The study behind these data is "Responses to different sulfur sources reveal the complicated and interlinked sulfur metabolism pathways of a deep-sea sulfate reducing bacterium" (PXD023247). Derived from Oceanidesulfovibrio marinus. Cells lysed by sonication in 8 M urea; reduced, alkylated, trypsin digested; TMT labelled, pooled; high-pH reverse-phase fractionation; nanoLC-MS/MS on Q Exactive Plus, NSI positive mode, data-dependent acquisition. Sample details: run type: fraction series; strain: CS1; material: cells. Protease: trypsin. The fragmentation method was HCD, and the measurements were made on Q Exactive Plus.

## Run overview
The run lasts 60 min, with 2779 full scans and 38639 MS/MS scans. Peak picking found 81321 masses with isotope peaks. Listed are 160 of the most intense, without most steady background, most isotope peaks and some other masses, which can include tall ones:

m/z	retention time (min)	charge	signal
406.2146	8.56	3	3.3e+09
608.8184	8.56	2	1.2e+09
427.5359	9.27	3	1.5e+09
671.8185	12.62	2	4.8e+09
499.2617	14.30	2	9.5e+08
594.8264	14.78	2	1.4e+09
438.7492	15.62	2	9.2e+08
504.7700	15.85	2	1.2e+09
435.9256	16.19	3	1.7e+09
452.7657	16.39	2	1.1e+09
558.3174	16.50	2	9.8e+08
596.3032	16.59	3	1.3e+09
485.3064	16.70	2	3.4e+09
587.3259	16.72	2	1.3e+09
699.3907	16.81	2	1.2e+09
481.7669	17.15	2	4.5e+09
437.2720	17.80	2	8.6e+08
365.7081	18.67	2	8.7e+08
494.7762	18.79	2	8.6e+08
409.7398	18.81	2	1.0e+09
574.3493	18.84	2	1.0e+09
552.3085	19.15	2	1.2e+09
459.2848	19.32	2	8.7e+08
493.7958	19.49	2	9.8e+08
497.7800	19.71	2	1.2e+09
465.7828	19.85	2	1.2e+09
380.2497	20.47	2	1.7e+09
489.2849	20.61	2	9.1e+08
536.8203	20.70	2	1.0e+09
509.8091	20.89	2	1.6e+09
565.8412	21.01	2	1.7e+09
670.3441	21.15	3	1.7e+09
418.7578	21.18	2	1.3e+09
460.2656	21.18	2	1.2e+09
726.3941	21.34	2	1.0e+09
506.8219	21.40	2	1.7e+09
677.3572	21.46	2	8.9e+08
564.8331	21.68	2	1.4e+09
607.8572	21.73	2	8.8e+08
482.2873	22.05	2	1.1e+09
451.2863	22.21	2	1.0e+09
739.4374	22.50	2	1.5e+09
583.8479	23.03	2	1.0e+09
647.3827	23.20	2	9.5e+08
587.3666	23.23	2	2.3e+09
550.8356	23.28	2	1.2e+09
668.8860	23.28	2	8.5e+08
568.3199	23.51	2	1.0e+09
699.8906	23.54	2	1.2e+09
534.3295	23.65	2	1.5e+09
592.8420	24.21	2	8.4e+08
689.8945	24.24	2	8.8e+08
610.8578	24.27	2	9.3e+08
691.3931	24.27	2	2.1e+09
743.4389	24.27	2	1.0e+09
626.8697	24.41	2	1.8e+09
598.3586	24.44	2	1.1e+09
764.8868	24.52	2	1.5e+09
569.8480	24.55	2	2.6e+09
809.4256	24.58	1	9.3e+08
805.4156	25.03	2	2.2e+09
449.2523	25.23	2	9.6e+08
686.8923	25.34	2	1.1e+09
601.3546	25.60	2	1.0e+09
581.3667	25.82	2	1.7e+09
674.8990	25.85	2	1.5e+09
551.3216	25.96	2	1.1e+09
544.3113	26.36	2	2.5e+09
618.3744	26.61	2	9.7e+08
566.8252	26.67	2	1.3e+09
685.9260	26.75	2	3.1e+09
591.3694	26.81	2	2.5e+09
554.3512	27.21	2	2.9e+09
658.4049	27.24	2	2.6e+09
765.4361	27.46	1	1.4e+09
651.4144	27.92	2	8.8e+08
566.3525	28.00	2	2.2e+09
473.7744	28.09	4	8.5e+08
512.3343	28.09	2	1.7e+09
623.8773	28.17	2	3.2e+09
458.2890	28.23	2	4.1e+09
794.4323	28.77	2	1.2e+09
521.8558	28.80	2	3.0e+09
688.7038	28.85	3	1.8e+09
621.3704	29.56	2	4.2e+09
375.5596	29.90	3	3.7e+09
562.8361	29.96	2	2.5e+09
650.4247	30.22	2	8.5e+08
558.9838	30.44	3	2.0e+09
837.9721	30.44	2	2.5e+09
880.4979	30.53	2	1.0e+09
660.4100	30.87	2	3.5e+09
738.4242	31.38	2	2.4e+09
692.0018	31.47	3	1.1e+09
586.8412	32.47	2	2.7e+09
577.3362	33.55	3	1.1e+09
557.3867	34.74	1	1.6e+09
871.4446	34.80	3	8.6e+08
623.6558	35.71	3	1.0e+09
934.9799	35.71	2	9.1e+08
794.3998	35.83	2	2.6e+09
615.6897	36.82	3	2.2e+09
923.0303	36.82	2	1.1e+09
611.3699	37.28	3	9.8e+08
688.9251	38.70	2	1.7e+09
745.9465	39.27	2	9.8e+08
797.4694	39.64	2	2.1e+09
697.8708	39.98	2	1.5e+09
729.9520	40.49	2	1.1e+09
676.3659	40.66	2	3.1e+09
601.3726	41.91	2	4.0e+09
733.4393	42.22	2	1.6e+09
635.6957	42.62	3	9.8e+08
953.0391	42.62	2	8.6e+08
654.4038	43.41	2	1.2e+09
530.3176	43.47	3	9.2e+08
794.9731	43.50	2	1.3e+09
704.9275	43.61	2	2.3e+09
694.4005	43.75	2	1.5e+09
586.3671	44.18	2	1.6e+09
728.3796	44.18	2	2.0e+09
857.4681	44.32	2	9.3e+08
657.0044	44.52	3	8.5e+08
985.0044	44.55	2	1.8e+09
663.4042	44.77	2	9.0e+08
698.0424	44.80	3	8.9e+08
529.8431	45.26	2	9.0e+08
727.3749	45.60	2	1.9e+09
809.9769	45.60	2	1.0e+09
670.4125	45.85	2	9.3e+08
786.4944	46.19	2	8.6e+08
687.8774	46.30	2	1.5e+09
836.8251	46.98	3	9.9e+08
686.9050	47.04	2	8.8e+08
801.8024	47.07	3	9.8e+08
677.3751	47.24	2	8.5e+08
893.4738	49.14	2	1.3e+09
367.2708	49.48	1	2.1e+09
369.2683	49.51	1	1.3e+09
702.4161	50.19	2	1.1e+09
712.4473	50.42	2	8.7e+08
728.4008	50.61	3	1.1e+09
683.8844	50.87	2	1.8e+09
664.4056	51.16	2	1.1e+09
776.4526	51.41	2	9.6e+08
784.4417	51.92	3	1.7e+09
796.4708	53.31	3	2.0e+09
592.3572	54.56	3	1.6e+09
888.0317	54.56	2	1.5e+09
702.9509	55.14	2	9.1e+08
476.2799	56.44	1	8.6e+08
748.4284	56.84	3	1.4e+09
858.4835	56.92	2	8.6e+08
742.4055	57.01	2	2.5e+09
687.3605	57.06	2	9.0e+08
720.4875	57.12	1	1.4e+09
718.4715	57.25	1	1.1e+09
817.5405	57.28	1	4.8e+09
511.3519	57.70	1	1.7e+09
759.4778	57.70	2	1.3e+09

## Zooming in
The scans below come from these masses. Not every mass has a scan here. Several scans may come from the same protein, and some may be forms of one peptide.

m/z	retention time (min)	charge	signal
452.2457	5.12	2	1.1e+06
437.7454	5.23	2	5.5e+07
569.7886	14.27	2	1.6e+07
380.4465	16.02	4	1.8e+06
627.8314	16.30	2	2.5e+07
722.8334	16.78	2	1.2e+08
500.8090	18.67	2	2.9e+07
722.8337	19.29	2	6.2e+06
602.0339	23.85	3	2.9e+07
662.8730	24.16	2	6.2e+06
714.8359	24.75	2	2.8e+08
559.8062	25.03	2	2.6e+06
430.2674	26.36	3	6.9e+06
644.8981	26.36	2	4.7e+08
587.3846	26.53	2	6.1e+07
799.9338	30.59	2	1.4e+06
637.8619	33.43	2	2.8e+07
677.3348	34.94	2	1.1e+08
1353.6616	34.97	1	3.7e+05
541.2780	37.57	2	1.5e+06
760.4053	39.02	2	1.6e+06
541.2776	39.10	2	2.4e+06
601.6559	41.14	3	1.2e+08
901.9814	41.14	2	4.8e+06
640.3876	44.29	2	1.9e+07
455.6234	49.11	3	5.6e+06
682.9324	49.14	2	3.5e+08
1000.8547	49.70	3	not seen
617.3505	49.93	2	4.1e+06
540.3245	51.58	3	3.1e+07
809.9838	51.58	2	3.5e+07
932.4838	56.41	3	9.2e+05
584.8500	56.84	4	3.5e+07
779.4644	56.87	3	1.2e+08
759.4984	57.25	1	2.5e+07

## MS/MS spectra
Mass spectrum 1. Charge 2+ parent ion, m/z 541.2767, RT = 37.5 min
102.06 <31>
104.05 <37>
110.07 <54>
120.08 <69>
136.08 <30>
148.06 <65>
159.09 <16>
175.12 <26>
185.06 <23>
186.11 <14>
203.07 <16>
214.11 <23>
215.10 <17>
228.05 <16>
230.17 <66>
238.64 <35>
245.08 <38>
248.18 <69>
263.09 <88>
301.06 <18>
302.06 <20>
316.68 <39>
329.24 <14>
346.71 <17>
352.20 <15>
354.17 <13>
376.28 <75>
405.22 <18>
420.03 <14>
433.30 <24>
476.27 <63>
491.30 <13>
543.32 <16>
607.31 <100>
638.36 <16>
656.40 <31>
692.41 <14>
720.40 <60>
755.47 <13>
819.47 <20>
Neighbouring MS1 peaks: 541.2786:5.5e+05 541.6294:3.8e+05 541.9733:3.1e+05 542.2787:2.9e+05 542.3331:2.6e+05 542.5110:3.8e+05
Peak annotations: 148.06 y1 +E, 263.09 y2 +D, 329.24 b1 +[+229.1629]-V, 476.27 b2 +M[+15.9949], 607.31 b3 +M, 720.40 b4 +I, 819.47 b5 +V, 245.08 y2-H2O, 543.32 b3-CH4SO, 656.40 b4-CH4SO, 755.47 b5-CH4SO, 692.41 a4, 102.06 immonium E, 104.05 immonium M, 230.17 tag ion
Top hit: [+229.1629]-VM[+15.9949]MIVDE
Assignment confidence: near certain

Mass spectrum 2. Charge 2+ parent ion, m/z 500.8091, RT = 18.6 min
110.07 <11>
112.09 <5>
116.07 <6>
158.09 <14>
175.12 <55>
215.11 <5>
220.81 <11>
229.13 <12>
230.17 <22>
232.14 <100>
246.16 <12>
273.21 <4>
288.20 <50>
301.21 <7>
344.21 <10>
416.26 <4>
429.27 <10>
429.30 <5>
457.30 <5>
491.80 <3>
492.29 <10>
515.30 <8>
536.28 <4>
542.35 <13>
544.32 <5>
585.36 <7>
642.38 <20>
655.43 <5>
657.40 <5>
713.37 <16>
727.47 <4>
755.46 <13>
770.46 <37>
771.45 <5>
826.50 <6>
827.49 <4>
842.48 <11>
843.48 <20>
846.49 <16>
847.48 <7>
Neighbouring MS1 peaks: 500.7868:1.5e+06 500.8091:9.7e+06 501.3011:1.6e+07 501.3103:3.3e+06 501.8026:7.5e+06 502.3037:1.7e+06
Peak annotations: 175.12 y1 +R, 246.16 y2 +A, 416.26 y4 +GI, 544.32 y5 +Q, 657.40 y6 +I, 344.21 b1 +[+229.1629]-N, 457.30 b2 +I, 585.36 b3 +Q, 642.38 b4 +G, 755.46 b5 +I, 826.50 b6 +A, 158.09 y1-NH3, 229.13 y2-NH3, 429.30 a2, 727.47 a5, 491.80 precursor-H2O++, 492.29 precursor-NH3++, 112.09 immonium R-NH3, 230.17 tag ion
Top hit: [+229.1629]-NIQGIAR
Assignment confidence: near certain
Likely interfering peptide: [+229.1629]-AQIIDGR, 2+, precursor 501.30. Ions: 232.14 y2, 429.27 b2, 542.35 b3, 655.43 b4, 770.46 b5, 827.49 b6

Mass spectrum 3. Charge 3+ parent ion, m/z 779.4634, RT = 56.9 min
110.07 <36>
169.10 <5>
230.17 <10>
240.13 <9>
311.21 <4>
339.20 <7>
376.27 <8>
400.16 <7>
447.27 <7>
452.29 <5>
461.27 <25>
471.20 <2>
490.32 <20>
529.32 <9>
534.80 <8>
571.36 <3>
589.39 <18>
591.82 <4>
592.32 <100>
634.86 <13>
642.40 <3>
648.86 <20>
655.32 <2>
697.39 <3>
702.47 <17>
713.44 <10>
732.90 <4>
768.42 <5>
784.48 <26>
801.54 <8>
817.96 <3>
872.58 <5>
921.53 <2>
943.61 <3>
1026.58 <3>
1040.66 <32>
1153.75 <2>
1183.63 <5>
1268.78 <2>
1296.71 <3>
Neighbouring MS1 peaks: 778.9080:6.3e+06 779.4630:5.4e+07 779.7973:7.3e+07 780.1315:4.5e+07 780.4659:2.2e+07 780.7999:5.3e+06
Peak annotations: 376.27 y1 +K[+229.1629], 490.32 y2 +N, 589.39 y3 +V, 702.47 y4 +L, 801.54 y5 +V, 872.58 y6 +A, 943.61 y7 +A, 1040.66 y8 +P, 1153.75 y9 +I, 1268.78 y10 +D, 529.32 b3 +[+229.1629]-IAD, 642.40 b4 +L, 713.44 b5 +A, 784.48 b6 +A, 921.53 b7 +H, 461.27 b7++, 534.80 b8++ +F, 1183.63 b9 +D, 592.32 b9++, 1296.71 b10 +I, 648.86 b10++, 697.39 b11++ +P, 732.90 b12++ +A, 768.42 b13++ +A, 817.96 b14++ +V, 169.10 int. PA, 240.13 int. PAA, 339.20 int. PAAV, 400.16 int. HFD, 452.29 int. PAAVL, 471.20 int. AHFD, 110.07 immonium H, 230.17 tag ion
Top hit: [+229.1629]-IADLAAHFDIPAAVLVNK[+229.1629]
Assignment confidence: near certain

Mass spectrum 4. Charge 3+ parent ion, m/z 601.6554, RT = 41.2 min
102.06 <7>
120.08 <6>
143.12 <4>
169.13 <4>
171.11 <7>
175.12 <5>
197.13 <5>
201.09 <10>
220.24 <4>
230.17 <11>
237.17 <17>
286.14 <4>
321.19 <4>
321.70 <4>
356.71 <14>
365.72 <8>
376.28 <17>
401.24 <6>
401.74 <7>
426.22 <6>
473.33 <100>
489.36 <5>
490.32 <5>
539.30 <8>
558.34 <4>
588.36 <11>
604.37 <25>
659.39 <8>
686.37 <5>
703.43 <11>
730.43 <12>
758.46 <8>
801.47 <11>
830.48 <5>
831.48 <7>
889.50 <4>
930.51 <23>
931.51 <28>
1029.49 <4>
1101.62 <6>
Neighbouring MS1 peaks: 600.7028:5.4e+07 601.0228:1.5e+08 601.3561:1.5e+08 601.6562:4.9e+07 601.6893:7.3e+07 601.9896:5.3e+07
Peak annotations: 175.12 y1 +R, 426.22 y3 +NH, 539.30 y4 +L, 686.37 y5 +F, 1029.49 y8 +DNN, 490.32 b2 +[+229.1629]-FI, 604.37 b3 +N, 703.43 b4 +V, 889.50 b6 +AD, 120.08 immonium F, 230.17 tag ion
Top hit: [+229.1629]-FINVADNNFLNHR
Assignment confidence: near certain

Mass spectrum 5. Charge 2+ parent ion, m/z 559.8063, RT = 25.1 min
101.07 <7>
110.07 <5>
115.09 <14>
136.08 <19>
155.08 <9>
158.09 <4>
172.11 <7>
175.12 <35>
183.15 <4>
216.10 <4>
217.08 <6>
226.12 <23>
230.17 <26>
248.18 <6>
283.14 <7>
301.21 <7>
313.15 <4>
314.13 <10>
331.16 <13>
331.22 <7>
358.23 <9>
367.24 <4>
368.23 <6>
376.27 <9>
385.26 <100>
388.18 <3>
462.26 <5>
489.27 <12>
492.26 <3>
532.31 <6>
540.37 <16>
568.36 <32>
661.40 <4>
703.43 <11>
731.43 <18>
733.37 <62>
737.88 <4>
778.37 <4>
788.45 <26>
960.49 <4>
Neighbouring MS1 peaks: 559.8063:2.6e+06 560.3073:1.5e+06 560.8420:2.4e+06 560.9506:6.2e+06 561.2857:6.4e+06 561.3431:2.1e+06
Peak annotations: 331.16 y3 +PQS, 388.18 y4 +G, 301.21 b1 +[+229.1629]-A, 358.23 b2 +G, 568.36 b4 +PI, 731.43 b5 +Y, 788.45 b6 +G, 216.10 y2-H2O, 217.08 y2-NH3, 313.15 y3-H2O, 314.13 y3-NH3, 540.37 a4, 703.43 a5, 283.14 int. GPQ, 101.07 immonium Q, 136.08 immonium Y, 230.17 tag ion
Top hit: [+229.1629]-AGPIYGPQS
Assignment confidence: very likely

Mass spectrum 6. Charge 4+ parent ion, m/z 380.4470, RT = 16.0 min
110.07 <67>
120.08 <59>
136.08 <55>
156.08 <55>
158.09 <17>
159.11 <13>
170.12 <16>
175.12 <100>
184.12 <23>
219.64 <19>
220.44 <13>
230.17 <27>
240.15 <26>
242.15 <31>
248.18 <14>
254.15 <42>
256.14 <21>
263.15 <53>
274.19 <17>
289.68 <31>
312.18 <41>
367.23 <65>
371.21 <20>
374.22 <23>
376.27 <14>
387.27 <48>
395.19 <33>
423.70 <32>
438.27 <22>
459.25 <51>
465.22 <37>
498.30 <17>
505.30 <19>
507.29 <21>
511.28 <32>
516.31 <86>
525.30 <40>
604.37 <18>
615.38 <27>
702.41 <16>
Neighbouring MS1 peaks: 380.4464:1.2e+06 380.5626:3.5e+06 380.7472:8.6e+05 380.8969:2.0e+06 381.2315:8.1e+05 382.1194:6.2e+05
Peak annotations: 175.12 y1 +R, 312.18 y2 +H, 459.25 y3 +F, 374.22 b2 +[+229.1629]-SG, 511.28 b3 +H, 256.14 b3++, 395.19 b5++ +YD, 423.70 b6++ +G, 158.09 y1-NH3, 465.22 b7-H2O++, 110.07 immonium H, 120.08 immonium F, 136.08 immonium Y, 230.17 tag ion
Top hit: [+229.1629]-SGHYDGTIFHR
Assignment confidence: near certain
Likely interfering peptide: [+229.1629]-HASVELVR, 3+, precursor 380.56. Ions: 274.19 y2, 387.27 y3, 438.27 b2, 516.31 y4, 525.30 b3, 615.38 y5, 702.41 y6

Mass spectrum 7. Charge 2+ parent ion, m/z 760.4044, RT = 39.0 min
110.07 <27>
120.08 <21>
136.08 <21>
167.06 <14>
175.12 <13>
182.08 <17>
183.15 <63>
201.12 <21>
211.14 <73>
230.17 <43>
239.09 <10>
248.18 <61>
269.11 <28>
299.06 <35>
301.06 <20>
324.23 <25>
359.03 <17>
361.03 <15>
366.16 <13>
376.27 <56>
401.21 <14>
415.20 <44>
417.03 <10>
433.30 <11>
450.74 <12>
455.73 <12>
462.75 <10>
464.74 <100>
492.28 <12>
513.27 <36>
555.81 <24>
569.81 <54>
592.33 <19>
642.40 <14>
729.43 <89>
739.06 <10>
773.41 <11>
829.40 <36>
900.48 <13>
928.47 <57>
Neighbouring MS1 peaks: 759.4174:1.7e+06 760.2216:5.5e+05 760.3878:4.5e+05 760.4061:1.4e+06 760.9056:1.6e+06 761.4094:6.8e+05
Peak annotations: none
Top hit: unassigned

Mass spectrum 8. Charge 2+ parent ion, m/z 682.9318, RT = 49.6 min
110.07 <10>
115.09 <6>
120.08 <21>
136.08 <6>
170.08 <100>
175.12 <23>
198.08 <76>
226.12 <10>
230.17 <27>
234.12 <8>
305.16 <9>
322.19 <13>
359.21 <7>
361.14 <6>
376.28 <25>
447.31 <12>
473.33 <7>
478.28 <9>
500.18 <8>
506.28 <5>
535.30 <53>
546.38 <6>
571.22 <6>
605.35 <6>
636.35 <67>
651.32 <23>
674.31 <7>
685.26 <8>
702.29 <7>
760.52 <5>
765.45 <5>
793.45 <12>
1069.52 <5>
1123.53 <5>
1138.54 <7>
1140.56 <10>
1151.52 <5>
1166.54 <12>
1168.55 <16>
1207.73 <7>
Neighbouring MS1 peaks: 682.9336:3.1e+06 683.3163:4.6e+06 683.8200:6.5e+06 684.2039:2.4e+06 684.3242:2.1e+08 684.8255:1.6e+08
Peak annotations: 376.28 y1 +K[+229.1629], 760.52 y5, 359.21 b1 +[+229.1629]-E, 506.28 b2 +F, 605.35 b3 +V, 120.08 immonium F, 230.17 tag ion
Top hit: [+229.1629]-EFVASLLK[+229.1629]
Assignment confidence: very likely

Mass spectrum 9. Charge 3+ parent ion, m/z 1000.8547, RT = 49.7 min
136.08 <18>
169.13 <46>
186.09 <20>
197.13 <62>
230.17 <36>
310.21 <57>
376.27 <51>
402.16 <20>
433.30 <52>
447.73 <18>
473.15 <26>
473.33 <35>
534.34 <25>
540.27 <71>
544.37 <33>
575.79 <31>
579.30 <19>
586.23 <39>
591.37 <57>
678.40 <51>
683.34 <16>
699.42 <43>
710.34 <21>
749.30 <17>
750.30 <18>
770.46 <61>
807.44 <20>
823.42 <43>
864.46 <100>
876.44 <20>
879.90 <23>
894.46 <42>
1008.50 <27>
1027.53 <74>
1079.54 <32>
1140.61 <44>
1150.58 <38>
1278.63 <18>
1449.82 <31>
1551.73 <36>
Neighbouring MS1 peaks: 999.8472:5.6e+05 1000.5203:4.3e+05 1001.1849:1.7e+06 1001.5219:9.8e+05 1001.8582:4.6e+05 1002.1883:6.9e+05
Peak annotations: 376.27 y1 +K[+229.1629], 433.30 y2 +G, 534.34 y3 +T, 591.37 y4 +G, 678.40 y5 +S, 807.44 y6 +E, 864.46 y7 +G, 1027.53 y8 +Y, 1140.61 y9 +I, 1449.82 y12 +PVI, 579.30 b3 +[+229.1629]-AYD, 710.34 b4 +M, 823.42 b5 +I, 894.46 b6 +A, 1008.50 b7 +N, 1079.54 b8 +A, 1150.58 b9 +A, 1278.63 b10 +Q, 1551.73 b13 +SDA, 876.44 b6-H2O, 169.13 int. PV-CO, 186.09 int. AN, 197.13 int. PV, 310.21 int. PVI, 402.16 int. AQSD, 136.08 immonium Y, 230.17 tag ion
Top hit: [+229.1629]-AYDMIANAAQSDAPVIIYGESGTGK[+229.1629]
Assignment confidence: near certain

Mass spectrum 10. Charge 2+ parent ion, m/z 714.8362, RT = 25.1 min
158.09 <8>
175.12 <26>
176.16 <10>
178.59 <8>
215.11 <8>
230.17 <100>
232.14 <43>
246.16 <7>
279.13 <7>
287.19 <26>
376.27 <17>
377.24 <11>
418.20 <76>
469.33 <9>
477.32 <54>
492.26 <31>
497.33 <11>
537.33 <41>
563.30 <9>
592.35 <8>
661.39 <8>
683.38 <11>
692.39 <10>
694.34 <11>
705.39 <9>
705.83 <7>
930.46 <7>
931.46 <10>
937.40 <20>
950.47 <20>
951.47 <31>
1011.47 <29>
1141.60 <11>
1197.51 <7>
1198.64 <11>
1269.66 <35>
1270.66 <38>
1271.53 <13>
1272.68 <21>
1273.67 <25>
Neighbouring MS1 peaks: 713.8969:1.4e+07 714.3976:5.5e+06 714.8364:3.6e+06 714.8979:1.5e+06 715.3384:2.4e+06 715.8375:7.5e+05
Peak annotations: 175.12 y1 +R, 232.14 y2 +G, 418.20 y4 +GE, 937.40 y9, 377.24 b1 +[+229.1629]-F, 492.26 b2 +D, 563.30 b3 +A, 694.34 b4 +M, 1011.47 b7 +TTD, 158.09 y1-NH3, 215.11 y2-NH3, 705.83 precursor-H2O++, 230.17 tag ion
Top hit: [+229.1629]-FDAMTTDGEGR
Assignment confidence: near certain

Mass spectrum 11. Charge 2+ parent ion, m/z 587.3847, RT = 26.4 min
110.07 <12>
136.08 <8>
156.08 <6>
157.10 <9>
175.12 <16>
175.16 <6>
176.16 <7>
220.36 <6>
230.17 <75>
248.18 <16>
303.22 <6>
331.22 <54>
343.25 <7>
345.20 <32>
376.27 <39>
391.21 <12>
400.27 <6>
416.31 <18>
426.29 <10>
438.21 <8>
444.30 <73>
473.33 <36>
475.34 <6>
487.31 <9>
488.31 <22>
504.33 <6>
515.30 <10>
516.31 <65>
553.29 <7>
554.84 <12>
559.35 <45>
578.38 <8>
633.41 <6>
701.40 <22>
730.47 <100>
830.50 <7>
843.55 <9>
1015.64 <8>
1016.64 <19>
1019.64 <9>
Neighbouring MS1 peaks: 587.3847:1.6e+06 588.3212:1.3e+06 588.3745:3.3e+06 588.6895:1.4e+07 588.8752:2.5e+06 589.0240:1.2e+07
Peak annotations: 376.27 y1 +K[+229.1629], 475.34 y2 +V, 633.41 y4 +GT, 730.47 y5 +P, 843.55 y6 +I, 331.22 b1 +[+229.1629]-T, 444.30 b2 +I, 426.29 b2-H2O, 303.22 a1, 416.31 a2, 578.38 precursor-H2O++, 230.17 tag ion
Top hit: [+229.1629]-TIPGTVK[+229.1629]
Assignment confidence: near certain

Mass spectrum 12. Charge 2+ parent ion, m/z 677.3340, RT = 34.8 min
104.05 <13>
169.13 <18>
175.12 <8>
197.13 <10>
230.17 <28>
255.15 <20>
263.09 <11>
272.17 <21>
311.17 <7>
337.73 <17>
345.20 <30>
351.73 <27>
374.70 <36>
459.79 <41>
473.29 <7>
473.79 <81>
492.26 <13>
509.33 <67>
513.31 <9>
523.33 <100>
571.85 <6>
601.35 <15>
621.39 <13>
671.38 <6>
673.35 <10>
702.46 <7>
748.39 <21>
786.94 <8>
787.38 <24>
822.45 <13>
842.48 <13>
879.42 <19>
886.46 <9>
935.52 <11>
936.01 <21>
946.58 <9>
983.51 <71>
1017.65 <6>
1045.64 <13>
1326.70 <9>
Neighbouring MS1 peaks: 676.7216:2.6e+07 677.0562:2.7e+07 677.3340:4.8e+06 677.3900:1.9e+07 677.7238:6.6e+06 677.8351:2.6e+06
Relative to scan 1, the neutral mass is about 272.11 Da heavier. The peaks in common include that scan's y2. Moved by the same mass: scan 1's b1 to 601.35 (b4 here), b2 to 748.39 (b5 here), b3 to 879.42 (b6 here).
Peak annotations: 263.09 y2 +DE, 601.35 b4, 748.39 b5 +M[+15.9949], 879.42 b6 +M, 104.05 immonium M, 230.17 tag ion
Top hit: [+229.1629]-ASNVM[+15.9949]MIVDE
Assignment confidence: very likely
Likely interfering peptide: [+229.1629]-DK[+229.1629]PFVPVNC[+57.0215]GAIPR, 3+, precursor 676.72. Ions: 175.12 y1, 272.17 y2, 513.31 y5, 673.35 y6, 702.46 b2, 886.46 y8, 946.58 b4, 983.51 y9, 1045.64 b5, 1326.70 y12

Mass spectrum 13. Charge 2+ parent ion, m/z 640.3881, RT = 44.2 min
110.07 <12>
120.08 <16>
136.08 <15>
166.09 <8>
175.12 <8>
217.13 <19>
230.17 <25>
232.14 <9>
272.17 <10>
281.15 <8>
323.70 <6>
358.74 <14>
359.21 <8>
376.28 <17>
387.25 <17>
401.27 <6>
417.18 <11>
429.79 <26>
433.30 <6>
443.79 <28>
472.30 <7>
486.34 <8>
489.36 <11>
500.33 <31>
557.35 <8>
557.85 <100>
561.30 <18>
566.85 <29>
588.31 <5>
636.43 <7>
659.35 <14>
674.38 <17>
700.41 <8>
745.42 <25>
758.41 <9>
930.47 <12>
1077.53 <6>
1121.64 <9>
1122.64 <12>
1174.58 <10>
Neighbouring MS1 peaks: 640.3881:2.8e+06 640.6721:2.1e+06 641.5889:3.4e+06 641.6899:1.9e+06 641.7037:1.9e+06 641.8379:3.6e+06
Peak annotations: 376.28 y1 +K[+229.1629], 433.30 y2 +G, 359.21 b1 +[+229.1629]-E, 472.30 b2 +L, 700.41 b4 +EV, 120.08 immonium F, 230.17 tag ion
Top hit: [+229.1629]-ELEVFGK[+229.1629]
Assignment confidence: very likely

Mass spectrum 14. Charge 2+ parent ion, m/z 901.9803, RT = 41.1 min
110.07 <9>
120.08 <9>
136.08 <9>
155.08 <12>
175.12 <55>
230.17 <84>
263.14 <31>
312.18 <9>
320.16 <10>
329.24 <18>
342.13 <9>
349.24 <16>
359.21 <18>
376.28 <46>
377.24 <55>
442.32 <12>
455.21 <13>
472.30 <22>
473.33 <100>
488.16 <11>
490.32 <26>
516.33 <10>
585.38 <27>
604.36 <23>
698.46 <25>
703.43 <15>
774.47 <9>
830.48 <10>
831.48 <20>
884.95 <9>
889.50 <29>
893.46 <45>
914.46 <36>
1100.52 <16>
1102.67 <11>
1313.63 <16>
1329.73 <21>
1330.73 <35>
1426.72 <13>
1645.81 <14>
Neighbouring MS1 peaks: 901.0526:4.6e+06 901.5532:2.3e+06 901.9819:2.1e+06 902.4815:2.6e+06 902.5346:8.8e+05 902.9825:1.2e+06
The same neutral mass as scan 4, at another charge and at about the same time. Recurring here: scan 4's b2, b3, b4, b6 and y1.
Peak annotations: 175.12 y1 +R, 312.18 y2 +H, 914.46 y7, 1100.52 y9 +AD, 1313.63 y11 +NV, 1426.72 y12 +I, 377.24 b1 +[+229.1629]-F, 490.32 b2 +I, 604.36 b3 +N, 703.43 b4 +V, 774.47 b5 +A, 889.50 b6 +D, 349.24 a1, 893.46 precursor-NH3++, 110.07 immonium H, 120.08 immonium F, 230.17 tag ion
Top hit: [+229.1629]-FINVADNNFLNHR
Assignment confidence: near certain

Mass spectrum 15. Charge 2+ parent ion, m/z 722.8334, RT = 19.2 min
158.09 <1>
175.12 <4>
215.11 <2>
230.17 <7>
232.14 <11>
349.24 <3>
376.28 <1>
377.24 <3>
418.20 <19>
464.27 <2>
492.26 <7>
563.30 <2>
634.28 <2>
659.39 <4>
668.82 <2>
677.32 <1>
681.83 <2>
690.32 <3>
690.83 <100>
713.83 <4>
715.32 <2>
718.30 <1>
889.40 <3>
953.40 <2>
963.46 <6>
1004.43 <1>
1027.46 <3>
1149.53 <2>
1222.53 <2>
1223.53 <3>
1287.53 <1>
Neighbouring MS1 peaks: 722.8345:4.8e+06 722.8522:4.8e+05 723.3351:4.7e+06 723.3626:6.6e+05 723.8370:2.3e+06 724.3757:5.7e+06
Compared with scan 10, the neutral mass is about 15.99 Da heavier. Shared peaks include scan 10's b1, b2, b3, y1, y2 and y4. Shifted by that mass: that scan's b7 to 1027.46, y9 to 953.40.
Peak annotations: 175.12 y1 +R, 232.14 y2 +G, 418.20 y4 +GE, 634.28 y6 +TD, 953.40 y9 +AM[+15.9949]T, 377.24 b1 +[+229.1629]-F, 492.26 b2 +D, 563.30 b3 +A, 1027.46 b7, 158.09 y1-NH3, 215.11 y2-NH3, 718.30 y7-NH3, 889.40 y9-CH4SO, 1004.43 y10-CH4SO, 963.46 b7-CH4SO, 1149.53 b9-CH4SO, 349.24 a1, 464.27 a2, 690.83 precursor-CH4SO++, 713.83 precursor-H2O++, 230.17 tag ion
Top hit: [+229.1629]-FDAM[+15.9949]TTDGEGR
Assignment confidence: near certain

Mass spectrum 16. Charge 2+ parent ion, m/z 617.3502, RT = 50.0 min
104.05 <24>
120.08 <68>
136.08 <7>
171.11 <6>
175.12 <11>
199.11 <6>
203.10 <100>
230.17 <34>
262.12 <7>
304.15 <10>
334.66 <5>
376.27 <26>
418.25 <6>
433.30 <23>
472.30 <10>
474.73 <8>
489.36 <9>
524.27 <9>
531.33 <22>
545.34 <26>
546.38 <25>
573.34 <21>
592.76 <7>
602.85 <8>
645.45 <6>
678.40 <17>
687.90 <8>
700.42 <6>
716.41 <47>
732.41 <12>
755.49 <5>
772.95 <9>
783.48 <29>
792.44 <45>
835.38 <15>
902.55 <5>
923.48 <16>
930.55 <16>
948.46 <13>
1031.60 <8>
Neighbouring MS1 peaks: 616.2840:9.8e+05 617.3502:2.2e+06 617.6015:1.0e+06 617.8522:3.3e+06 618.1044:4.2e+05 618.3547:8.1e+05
Peak annotations: none
Top hit: none found
Part of the spectrum fits: [+229.1629]-STLFNMIGGLDK[+229.1629]PSDGK[+229.1629], 4+, precursor 617.60. Ions: 376.27 y1, 418.25 b2, 433.30 y2, 531.33 b3, 678.40 b4, 732.41 y5, 792.44 b5, 923.48 b6

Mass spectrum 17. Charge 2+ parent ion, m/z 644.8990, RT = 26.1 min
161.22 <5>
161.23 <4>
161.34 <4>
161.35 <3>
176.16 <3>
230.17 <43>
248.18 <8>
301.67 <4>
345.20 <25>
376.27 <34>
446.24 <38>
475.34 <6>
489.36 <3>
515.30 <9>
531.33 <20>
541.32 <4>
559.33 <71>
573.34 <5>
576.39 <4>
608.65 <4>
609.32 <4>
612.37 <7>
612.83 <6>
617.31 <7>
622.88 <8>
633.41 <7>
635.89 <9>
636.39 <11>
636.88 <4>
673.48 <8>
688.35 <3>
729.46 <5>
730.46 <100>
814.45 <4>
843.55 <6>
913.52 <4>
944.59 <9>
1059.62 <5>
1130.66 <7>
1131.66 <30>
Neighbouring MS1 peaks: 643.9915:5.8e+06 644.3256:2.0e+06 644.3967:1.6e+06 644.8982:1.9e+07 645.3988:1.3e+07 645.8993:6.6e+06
Compared with scan 11, this peptide measures about 115.03 Da heavier. The peaks in common include scan 11's y1, y2, y4, y5 and y6. Shifted by that mass: scan 11's b1 to 446.24 (b2 here), b2 to 559.33 (b3 here).
Peak annotations: 376.27 y1 +K[+229.1629], 475.34 y2 +V, 576.39 y3 +T, 633.41 y4 +G, 730.46 y5 +P, 843.55 y6 +I, 944.59 y7 +T, 345.20 b1 +[+229.1629]-N[+0.9840], 446.24 b2 +T, 559.33 b3 +I, 814.45 b6 +PGT, 913.52 b7 +V, 541.32 b3-H2O, 531.33 a3, 635.89 precursor-H2O++, 230.17 tag ion, 636.39 precursor-H2O++ isotope
Top hit: [+229.1629]-N[+0.9840]TIPGTVK[+229.1629]
Assignment confidence: near certain

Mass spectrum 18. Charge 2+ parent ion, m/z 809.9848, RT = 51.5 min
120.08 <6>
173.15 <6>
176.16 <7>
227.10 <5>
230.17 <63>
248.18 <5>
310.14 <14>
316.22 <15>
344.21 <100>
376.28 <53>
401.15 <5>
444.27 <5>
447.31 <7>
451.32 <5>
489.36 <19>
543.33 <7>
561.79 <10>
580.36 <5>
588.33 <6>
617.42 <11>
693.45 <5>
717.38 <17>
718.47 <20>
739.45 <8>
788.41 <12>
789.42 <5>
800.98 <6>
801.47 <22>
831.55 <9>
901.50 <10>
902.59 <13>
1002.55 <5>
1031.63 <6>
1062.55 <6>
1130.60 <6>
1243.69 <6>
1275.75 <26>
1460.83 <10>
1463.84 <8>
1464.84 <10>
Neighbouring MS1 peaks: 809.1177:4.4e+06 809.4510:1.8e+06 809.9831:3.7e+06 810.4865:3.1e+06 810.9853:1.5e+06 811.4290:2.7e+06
Peak annotations: 376.28 y1 +K[+229.1629], 489.36 y2 +I, 617.42 y3 +Q, 718.47 y4 +T, 831.55 y5 +L, 902.59 y6 +A, 1031.63 y7 +E, 1275.75 y9 +PF, 344.21 b1 +[+229.1629]-N, 588.33 b3 +PF, 717.38 b4 +E, 788.41 b5 +A, 901.50 b6 +L, 1002.55 b7 +T, 1130.60 b8 +Q, 1243.69 b9 +I, 316.22 a1, 800.98 precursor-H2O++, 801.47 precursor-NH3++, 120.08 immonium F, 230.17 tag ion
Top hit: [+229.1629]-NPFEALTQIK[+229.1629]
Assignment confidence: near certain

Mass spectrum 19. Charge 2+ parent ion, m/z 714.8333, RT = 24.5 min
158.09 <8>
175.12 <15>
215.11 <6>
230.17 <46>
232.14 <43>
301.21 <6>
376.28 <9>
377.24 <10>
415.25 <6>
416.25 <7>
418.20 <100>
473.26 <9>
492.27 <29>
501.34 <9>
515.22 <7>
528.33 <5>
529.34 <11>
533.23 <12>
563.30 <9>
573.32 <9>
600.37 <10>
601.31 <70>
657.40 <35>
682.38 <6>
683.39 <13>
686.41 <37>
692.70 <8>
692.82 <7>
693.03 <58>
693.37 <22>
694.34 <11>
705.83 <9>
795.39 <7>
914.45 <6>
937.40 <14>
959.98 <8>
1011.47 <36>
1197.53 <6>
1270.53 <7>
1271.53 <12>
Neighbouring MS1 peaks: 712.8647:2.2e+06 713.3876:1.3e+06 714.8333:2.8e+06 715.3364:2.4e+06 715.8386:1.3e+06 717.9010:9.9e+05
The same precursor as scan 10. Shared peaks include scan 10's b2, b3, b4, b7, y1, y2, y4 and y9.
Peak annotations: 175.12 y1 +R, 232.14 y2 +G, 418.20 y4 +GE, 533.23 y5 +D, 937.40 y9, 377.24 b1 +[+229.1629]-F, 492.27 b2 +D, 563.30 b3 +A, 694.34 b4 +M, 795.39 b5 +T, 1011.47 b7 +TD, 1197.53 b9 +GE, 158.09 y1-NH3, 215.11 y2-NH3, 515.22 y5-H2O, 705.83 precursor-H2O++, 230.17 tag ion
Top hit: [+229.1629]-FDAMTTDGEGR
Assignment confidence: near certain

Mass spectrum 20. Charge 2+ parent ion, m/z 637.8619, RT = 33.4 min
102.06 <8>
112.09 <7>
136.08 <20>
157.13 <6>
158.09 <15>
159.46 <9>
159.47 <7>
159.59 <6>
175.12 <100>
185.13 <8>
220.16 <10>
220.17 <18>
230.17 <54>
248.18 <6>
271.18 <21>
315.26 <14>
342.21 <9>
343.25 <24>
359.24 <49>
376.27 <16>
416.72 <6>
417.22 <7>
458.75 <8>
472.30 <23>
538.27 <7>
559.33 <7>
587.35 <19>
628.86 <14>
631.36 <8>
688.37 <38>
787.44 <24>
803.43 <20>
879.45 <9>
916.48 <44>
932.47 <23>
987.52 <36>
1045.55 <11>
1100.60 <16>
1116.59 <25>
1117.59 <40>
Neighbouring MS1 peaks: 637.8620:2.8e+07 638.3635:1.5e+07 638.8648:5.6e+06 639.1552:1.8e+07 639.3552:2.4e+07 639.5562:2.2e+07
Peak annotations: 175.12 y1 +R, 359.24 y3 +AL, 587.35 y5 +VE, 803.43 y7 +SE, 932.47 y8 +E, 343.25 b1 +[+229.1629]-L, 472.30 b2 +E, 559.33 b3 +S, 688.37 b4 +E, 787.44 b5 +V, 916.48 b6 +E, 987.52 b7 +A, 1100.60 b8 +L, 158.09 y1-NH3, 271.18 y2-NH3, 342.21 y3-NH3, 315.26 a1, 628.86 precursor-H2O++, 157.13 int. AL-CO, 185.13 int. AL, 102.06 immonium E, 112.09 immonium R-NH3, 230.17 tag ion
Top hit: [+229.1629]-LESEVEALR
Assignment confidence: near certain

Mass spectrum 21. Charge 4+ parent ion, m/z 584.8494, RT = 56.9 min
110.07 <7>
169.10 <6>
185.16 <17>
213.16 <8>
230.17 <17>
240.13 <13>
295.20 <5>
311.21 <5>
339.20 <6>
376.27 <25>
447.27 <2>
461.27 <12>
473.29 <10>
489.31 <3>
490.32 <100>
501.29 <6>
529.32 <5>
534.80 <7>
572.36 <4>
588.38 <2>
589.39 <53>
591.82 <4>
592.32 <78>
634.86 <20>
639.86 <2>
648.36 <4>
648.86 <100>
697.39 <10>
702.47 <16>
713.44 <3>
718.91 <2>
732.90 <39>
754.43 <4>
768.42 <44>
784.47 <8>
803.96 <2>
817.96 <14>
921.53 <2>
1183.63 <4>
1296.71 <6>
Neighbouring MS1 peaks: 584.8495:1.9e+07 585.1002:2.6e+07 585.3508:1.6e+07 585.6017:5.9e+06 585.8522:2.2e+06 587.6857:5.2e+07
Same neutral mass as scan 3, at another charge and at about the same time. Shared peaks include that scan's b11++, b12++, b13++, b14++, y1, y2, y3 and y4.
Peak annotations: 376.27 y1 +K[+229.1629], 490.32 y2 +N, 589.39 y3 +V, 295.20 y3++, 702.47 y4 +L, 529.32 b3 +[+229.1629]-IAD, 713.44 b5 +LA, 784.47 b6 +A, 921.53 b7 +H, 461.27 b7++, 534.80 b8++ +F, 1183.63 b9 +D, 592.32 b9++, 1296.71 b10 +I, 648.86 b10++, 697.39 b11++ +P, 732.90 b12++ +A, 768.42 b13++ +A, 817.96 b14++ +V, 473.29 y2-NH3, 572.36 y3-NH3, 803.96 y13-NH3++, 639.86 b10-H2O++, 169.10 int. PA, 185.16 int. VL-CO, 213.16 int. VL, 240.13 int. PAA, 339.20 int. PAAV, 110.07 immonium H, 230.17 tag ion
Top hit: [+229.1629]-IADLAAHFDIPAAVLVNK[+229.1629]
Assignment confidence: near certain

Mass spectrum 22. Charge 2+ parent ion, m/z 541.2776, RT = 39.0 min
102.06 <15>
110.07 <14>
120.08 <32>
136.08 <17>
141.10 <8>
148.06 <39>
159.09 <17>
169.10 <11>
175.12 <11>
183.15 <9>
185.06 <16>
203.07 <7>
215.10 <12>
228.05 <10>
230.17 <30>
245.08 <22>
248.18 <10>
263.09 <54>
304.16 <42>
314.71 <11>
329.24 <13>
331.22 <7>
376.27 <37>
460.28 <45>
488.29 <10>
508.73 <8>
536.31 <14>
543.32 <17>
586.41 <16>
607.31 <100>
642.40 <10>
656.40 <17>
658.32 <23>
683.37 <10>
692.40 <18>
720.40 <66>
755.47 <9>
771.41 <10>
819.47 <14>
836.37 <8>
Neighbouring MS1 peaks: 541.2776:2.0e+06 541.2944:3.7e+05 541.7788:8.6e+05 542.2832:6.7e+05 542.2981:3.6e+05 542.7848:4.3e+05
Same precursor as scan 1. A modification may sit on another residue here, which would move the fragments between the two sites. Shared peaks include that scan's b1, b3, b4, b5, y1 and y2.
Peak annotations: 148.06 y1 +E, 263.09 y2 +D, 329.24 b1 +[+229.1629]-V, 460.28 b2 +M, 607.31 b3 +M[+15.9949], 720.40 b4 +I, 819.47 b5 +V, 245.08 y2-H2O, 543.32 b3-CH4SO, 656.40 b4-CH4SO, 755.47 b5-CH4SO, 692.40 a4, 215.10 int. VD, 102.06 immonium E, 230.17 tag ion
Top hit: [+229.1629]-VMM[+15.9949]IVDE
Assignment confidence: near certain

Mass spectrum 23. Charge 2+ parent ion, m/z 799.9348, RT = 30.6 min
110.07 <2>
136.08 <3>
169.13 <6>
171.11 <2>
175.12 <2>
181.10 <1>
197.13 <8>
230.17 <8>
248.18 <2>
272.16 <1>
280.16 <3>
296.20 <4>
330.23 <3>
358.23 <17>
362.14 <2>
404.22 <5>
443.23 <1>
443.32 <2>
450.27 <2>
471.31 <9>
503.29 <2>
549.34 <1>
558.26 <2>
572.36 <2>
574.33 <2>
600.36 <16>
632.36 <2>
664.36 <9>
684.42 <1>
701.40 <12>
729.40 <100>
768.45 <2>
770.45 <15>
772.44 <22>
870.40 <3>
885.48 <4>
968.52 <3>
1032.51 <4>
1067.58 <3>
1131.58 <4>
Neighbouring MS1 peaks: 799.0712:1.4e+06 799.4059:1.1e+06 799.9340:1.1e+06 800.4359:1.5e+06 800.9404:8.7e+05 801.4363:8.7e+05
Peak annotations: 175.12 y1 +R, 404.22 y4 +GAT, 503.29 y5 +V, 574.33 y6 +A, 770.45 y8 +PV, 885.48 y9 +D, 1032.51 y10 +M[+15.9949], 1131.58 y11 +V, 664.36 y13++ +PV, 171.11 b2 +LG, 272.16 b3 +T, 968.52 y10-CH4SO, 1067.58 y11-CH4SO, 632.36 y13-CH4SO++, 450.27 b5-H2O, 549.34 b6-H2O
Top hit: LGTPVVM[+15.9949]DPVAVGATR
Assignment confidence: near certain

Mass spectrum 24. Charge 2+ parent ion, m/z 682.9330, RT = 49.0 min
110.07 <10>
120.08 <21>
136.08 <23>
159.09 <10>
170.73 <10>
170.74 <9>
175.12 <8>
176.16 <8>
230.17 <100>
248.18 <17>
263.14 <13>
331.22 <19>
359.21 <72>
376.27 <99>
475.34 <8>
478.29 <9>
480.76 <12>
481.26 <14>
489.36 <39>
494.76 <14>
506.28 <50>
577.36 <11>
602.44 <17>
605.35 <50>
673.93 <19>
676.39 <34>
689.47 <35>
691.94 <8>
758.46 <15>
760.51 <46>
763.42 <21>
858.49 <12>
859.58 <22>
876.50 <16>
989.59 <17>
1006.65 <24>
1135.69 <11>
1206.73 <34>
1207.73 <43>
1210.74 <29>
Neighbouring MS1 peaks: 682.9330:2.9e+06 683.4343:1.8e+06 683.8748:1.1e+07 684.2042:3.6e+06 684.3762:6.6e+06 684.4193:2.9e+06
The same precursor as scan 8. Recurring here: scan 8's b1, b2, b3, y1 and y5.
Peak annotations: 376.27 y1 +K[+229.1629], 489.36 y2 +L, 602.44 y3 +L, 689.47 y4 +S, 760.51 y5 +A, 859.58 y6 +V, 1006.65 y7 +F, 359.21 b1 +[+229.1629]-E, 506.28 b2 +F, 605.35 b3 +V, 676.39 b4 +A, 763.42 b5 +S, 876.50 b6 +L, 989.59 b7 +L, 858.49 b6-H2O, 331.22 a1, 478.29 a2, 577.36 a3, 673.93 precursor-H2O++, 120.08 immonium F, 230.17 tag ion
Top hit: [+229.1629]-EFVASLLK[+229.1629]
Assignment confidence: near certain

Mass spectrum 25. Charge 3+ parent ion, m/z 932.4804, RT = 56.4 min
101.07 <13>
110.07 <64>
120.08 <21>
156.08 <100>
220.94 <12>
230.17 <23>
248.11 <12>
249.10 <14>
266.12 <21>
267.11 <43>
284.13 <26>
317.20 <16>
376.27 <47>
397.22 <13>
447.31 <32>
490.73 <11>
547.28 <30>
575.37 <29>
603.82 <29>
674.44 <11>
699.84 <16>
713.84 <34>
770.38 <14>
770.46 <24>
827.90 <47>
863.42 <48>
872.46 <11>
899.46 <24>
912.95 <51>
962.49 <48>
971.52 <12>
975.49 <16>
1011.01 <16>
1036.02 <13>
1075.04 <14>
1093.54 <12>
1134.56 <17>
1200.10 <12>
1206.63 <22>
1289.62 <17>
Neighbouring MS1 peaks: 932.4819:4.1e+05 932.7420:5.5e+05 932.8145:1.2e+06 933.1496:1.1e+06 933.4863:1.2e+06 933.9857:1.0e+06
Peak annotations: 156.08 y1 +H, 284.13 y2 +Q, 397.22 y3 +I, 872.46 y8, 971.52 y9 +V, 317.20 b1 +[+229.1629]-S, 899.46 b6, 1289.62 b10, 713.84 b11++ +H, 770.38 b12++ +L, 827.90 b13++ +D, 863.42 b14++ +A, 912.95 b15++ +V, 962.49 b16++ +V, 1036.02 b17++ +F, 1200.10 b21++, 266.12 y2-H2O, 267.11 y2-NH3, 1134.56 b20-H2O++, 101.07 immonium Q, 110.07 immonium H, 120.08 immonium F, 230.17 tag ion
Top hit: [+229.1629]-SPEQLDAFGDHLDAVVFGSALIQH
Assignment confidence: near certain

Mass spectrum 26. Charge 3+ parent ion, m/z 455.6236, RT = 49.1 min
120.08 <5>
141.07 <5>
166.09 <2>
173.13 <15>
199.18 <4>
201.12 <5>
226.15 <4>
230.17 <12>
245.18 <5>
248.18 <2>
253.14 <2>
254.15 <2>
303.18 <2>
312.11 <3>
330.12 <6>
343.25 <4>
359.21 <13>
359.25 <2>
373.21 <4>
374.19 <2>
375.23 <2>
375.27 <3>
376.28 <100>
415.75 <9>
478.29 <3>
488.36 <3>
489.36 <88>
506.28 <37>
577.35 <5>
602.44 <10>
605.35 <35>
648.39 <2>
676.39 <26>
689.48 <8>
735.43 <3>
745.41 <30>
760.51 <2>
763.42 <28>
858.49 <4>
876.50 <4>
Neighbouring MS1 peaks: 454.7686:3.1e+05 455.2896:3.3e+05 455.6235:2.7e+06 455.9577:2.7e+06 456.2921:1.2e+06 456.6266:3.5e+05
Same neutral mass as scan 8, at another charge and at about the same time. The peaks in common include that scan's b1, b2, b3, y1 and y5.
Peak annotations: 376.28 y1 +K[+229.1629], 489.36 y2 +L, 245.18 y2++, 602.44 y3 +L, 689.48 y4 +S, 760.51 y5 +A, 359.21 b1 +[+229.1629]-E, 506.28 b2 +F, 605.35 b3 +V, 676.39 b4 +A, 763.42 b5 +S, 876.50 b6 +L, 359.25 y1-NH3, 745.41 b5-H2O, 858.49 b6-H2O, 478.29 a2, 577.35 a3, 648.39 a4, 735.43 a5, 173.13 int. SL-CO, 201.12 int. SL, 120.08 immonium F, 230.17 tag ion
Top hit: [+229.1629]-EFVASLLK[+229.1629]
Assignment confidence: near certain

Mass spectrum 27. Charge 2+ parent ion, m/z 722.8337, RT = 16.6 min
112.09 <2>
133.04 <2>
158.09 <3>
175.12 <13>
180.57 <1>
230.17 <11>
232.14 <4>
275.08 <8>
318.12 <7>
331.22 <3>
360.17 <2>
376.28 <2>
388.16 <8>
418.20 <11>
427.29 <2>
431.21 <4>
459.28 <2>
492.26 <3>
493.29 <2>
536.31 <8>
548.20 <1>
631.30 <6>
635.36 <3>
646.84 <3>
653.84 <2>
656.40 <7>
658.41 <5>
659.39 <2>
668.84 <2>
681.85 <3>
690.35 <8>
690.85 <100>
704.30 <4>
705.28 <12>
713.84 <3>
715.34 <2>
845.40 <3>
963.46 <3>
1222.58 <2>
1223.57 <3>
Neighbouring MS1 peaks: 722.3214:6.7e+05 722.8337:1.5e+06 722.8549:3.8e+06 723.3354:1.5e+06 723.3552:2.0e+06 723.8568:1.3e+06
Same precursor as scan 15, but 3 min earlier. Shared peaks include scan 15's b2, y1, y2 and y4.
Peak annotations: 175.12 y1 +R, 232.14 y2 +G, 418.20 y4 +GE, 492.26 b2 +[+229.1629]-FD, 158.09 y1-NH3, 963.46 b7-CH4SO, 112.09 immonium R-NH3, 230.17 tag ion
Top hit: [+229.1629]-FDAM[+15.9949]TTDGEGR
Assignment confidence: very likely

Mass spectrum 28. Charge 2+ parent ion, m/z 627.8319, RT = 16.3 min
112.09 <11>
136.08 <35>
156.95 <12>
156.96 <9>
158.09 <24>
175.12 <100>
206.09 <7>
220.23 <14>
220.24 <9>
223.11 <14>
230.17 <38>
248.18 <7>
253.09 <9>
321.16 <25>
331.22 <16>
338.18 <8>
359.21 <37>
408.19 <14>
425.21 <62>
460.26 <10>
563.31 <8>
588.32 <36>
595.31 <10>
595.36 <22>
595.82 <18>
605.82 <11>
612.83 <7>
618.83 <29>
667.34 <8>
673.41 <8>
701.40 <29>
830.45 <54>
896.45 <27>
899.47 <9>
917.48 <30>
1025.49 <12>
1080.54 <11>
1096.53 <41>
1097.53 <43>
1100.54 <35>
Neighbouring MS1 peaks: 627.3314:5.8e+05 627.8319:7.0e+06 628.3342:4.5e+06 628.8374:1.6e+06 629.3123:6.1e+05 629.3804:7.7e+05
Peak annotations: 175.12 y1 +R, 338.18 y2 +Y, 425.21 y3 +S, 667.34 y5 +IE, 896.45 y7 +TQ, 359.21 b1 +[+229.1629]-E, 460.26 b2 +T, 588.32 b3 +Q, 701.40 b4 +I, 830.45 b5 +E, 917.48 b6 +S, 1080.54 b7 +Y, 158.09 y1-NH3, 321.16 y2-NH3, 408.19 y3-NH3, 899.47 b6-H2O, 331.22 a1, 673.41 a4, 618.83 precursor-H2O++, 112.09 immonium R-NH3, 136.08 immonium Y, 230.17 tag ion
Top hit: [+229.1629]-ETQIESYR
Assignment confidence: near certain

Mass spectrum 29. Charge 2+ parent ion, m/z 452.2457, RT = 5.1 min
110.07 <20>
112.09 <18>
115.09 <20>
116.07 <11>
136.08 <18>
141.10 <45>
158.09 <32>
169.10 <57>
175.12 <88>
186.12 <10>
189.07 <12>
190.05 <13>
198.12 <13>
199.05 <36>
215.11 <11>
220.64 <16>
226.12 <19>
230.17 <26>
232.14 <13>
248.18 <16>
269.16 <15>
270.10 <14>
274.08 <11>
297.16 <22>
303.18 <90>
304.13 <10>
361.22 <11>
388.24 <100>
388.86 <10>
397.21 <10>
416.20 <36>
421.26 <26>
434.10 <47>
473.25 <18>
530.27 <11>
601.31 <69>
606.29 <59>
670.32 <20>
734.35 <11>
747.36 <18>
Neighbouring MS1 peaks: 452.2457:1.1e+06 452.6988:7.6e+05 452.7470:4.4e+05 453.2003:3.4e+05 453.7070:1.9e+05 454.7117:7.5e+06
Peak annotations: 175.12 y1 +R, 232.14 y2 +G, 303.18 y3 +A, 601.31 b4, 158.09 y1-NH3, 215.11 y2-NH3, 112.09 immonium R-NH3, 230.17 tag ion
Top hit: [+229.1629]-AANDAGR
Assignment confidence: very likely

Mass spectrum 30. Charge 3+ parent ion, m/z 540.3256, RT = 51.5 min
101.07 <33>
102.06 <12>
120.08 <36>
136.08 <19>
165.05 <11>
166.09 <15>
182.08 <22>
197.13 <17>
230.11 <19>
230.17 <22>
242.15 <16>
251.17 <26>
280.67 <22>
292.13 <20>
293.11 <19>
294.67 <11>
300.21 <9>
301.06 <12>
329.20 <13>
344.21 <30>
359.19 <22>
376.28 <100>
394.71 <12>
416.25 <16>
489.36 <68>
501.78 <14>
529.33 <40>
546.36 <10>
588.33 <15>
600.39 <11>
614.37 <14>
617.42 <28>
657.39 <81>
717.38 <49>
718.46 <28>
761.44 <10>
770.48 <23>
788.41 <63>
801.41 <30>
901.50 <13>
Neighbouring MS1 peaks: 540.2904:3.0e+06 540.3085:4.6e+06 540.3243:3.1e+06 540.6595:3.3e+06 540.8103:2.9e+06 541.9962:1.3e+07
The same neutral mass as scan 18, at another charge and at about the same time. Recurring here: scan 18's b3, b4, b5, b6, y1, y2, y3 and y4.
Peak annotations: 376.28 y1 +K[+229.1629], 489.36 y2 +I, 617.42 y3 +Q, 718.46 y4 +T, 344.21 b1 +[+229.1629]-N, 588.33 b3 +PF, 717.38 b4 +E, 788.41 b5 +A, 901.50 b6 +L, 600.39 y3-NH3, 230.11 int. TQ, 242.15 int. QI, 101.07 immonium Q, 102.06 immonium E, 120.08 immonium F, 230.17 tag ion
Top hit: [+229.1629]-NPFEALTQIK[+229.1629]
Assignment confidence: near certain

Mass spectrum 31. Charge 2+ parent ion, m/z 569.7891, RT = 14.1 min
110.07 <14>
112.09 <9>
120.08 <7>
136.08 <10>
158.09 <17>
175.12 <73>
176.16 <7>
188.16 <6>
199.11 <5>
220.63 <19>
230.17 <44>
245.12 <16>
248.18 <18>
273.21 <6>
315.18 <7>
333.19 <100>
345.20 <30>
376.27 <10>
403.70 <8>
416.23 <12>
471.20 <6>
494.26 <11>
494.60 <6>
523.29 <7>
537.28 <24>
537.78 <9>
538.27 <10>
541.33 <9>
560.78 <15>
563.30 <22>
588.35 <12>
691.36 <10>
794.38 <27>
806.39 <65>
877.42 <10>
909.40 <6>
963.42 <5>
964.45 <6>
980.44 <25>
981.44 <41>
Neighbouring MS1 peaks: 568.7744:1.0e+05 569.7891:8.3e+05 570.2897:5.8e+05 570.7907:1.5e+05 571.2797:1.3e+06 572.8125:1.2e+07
Peak annotations: 175.12 y1 +R, 333.19 y3 +AS, 794.38 y7, 345.20 b1 +[+229.1629]-D, 416.23 b2 +A, 563.30 b3 +F, 691.36 b4 +Q, 806.39 b5 +D, 877.42 b6 +A, 964.45 b7 +S, 158.09 y1-NH3, 245.12 y2-NH3, 315.18 y3-H2O, 560.78 precursor-H2O++, 112.09 immonium R-NH3, 120.08 immonium F, 230.17 tag ion
Top hit: [+229.1629]-DAFQDASR
Assignment confidence: near certain

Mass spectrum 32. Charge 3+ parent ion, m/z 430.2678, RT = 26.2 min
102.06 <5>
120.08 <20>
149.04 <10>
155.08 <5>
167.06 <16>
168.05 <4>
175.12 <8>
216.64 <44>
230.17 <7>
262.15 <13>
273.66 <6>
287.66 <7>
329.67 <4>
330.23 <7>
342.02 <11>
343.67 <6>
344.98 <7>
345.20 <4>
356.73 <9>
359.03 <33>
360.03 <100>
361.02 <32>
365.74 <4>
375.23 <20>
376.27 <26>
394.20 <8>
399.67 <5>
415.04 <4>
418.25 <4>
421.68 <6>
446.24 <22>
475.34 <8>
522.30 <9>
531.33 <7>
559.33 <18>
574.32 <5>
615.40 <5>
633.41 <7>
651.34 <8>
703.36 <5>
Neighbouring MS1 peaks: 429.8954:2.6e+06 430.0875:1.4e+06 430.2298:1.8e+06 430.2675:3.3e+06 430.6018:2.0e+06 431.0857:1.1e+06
The same neutral mass as scan 17, at another charge and at about the same time. Recurring here: scan 17's b1, b2, b3, y1, y2 and y4.
Peak annotations: 376.27 y1 +K[+229.1629], 475.34 y2 +V, 633.41 y4 +GT, 365.74 y5++ +P, 345.20 b1 +[+229.1629]-N[+0.9840], 446.24 b2 +T, 559.33 b3 +I, 615.40 y4-H2O, 356.73 y5-H2O++, 418.25 a2, 531.33 a3, 230.17 tag ion
Top hit: [+229.1629]-N[+0.9840]TIPGTVK[+229.1629]
Assignment confidence: near certain

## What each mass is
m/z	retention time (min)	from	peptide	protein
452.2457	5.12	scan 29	[+229.1629]-AANDAGR	trpA
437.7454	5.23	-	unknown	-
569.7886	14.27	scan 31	[+229.1629]-DAFQDASR	prsK
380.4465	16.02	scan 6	[+229.1629]-SGHYDGTIFHR	Peptidyl-prolyl cis-trans isomerase (A0A6P1ZFC3)
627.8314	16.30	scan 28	[+229.1629]-ETQIESYR	PAS domain S-box protein (A0A6P1ZER2)
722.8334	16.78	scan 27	[+229.1629]-FDAM[+15.9949]TTDGEGR	(4Fe-4S)-binding protein (A0A6P1ZDW0)
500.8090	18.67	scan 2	[+229.1629]-NIQGIAR	PAS domain S-box protein (A0A6P1ZER2)
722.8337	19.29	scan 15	[+229.1629]-FDAM[+15.9949]TTDGEGR	(4Fe-4S)-binding protein (A0A6P1ZDW0)
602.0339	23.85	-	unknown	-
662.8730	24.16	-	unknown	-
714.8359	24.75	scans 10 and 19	[+229.1629]-FDAMTTDGEGR	(4Fe-4S)-binding protein (A0A6P1ZDW0)
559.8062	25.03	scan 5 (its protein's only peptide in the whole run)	[+229.1629]-AGPIYGPQS	Bacteriophage CI repressor N-terminal domain-containing protein (A0A6P1ZEW1) (rests on one peptide)
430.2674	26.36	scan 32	[+229.1629]-N[+0.9840]TIPGTVK[+229.1629]	Transporter (A0A6P1ZIP5)
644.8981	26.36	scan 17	[+229.1629]-N[+0.9840]TIPGTVK[+229.1629]	Transporter (A0A6P1ZIP5)
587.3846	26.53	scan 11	[+229.1629]-TIPGTVK[+229.1629]	Transporter (A0A6P1ZIP5)
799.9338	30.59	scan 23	LGTPVVM[+15.9949]DPVAVGATR	thiM
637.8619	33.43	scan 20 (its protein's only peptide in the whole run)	[+229.1629]-LESEVEALR	MerR family transcriptional regulator (A0A6P1ZQL0) (rests on one peptide)
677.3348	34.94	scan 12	[+229.1629]-ASNVM[+15.9949]MIVDE	Transporter (A0A6P1ZIP5)
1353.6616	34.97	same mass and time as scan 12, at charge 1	[+229.1629]-ASNVM[+15.9949]MIVDE	Transporter (A0A6P1ZIP5)
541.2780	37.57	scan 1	[+229.1629]-VM[+15.9949]MIVDE	Transporter (A0A6P1ZIP5)
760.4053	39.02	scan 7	unknown	-
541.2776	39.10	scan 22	[+229.1629]-VMM[+15.9949]IVDE	Transporter (A0A6P1ZIP5)
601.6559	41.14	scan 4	[+229.1629]-FINVADNNFLNHR	Peptidyl-prolyl cis-trans isomerase (A0A6P1ZFC3)
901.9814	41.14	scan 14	[+229.1629]-FINVADNNFLNHR	Peptidyl-prolyl cis-trans isomerase (A0A6P1ZFC3)
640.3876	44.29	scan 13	[+229.1629]-ELEVFGK[+229.1629]	prsK
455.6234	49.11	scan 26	[+229.1629]-EFVASLLK[+229.1629]	thiM
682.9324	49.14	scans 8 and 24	[+229.1629]-EFVASLLK[+229.1629]	thiM
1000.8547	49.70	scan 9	[+229.1629]-AYDMIANAAQSDAPVIIYGESGTGK[+229.1629]	PAS domain S-box protein (A0A6P1ZER2)
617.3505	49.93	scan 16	unknown	-
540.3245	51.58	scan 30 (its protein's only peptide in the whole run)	[+229.1629]-NPFEALTQIK[+229.1629]	HD domain-containing protein (A0ABX6NJG6) (rests on one peptide)
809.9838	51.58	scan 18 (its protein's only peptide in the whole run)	[+229.1629]-NPFEALTQIK[+229.1629]	HD domain-containing protein (A0ABX6NJG6) (rests on one peptide)
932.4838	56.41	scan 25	[+229.1629]-SPEQLDAFGDHLDAVVFGSALIQH	trpA
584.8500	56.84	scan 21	[+229.1629]-IADLAAHFDIPAAVLVNK[+229.1629]	(4Fe-4S)-binding protein (A0A6P1ZDW0)
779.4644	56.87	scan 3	[+229.1629]-IADLAAHFDIPAAVLVNK[+229.1629]	(4Fe-4S)-binding protein (A0A6P1ZDW0)
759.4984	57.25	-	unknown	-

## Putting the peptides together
- Scans 1, 11, 12, 17, 22 and 32: 4 peptides of Transporter (DQK91_07560, A0A6P1ZIP5). These scans cover residues 7-14 and 61-70 of its 70 residues.
- Scans 2, 9 and 28: 3 peptides of PAS domain S-box protein (DQK91_16350, A0A6P1ZER2). These scans cover residues 129-136, 158-182 and 344-350 of its 456 residues.
- Scans 3, 10, 15, 19, 21 and 27: 2 peptides of (4Fe-4S)-binding protein (DQK91_17285, A0A6P1ZDW0). These scans cover residues 80-90 and 207-224 of its 304 residues.
- Scans 4, 6 and 14: 2 peptides of Peptidyl-prolyl cis-trans isomerase (DQK91_13700, A0A6P1ZFC3). These scans cover residues 33-43 and 99-111 of its 168 residues.
- Scans 8, 23, 24 and 26: 2 peptides of Hydroxyethylthiazole kinase (thiM, A0ABX6NDC2). These scans cover residues 89-104 and 108-115 of its 268 residues.
- Scans 13 and 31: 2 peptides of histidine kinase (prsK, A0A6P1ZAJ3). These scans cover residues 354-361 and 471-477 of its 699 residues.
- Scans 25 and 29: 2 peptides of Tryptophan synthase alpha chain (trpA, A0ABX6NH40). These scans cover residues 12-18 and 217-240 of its 255 residues.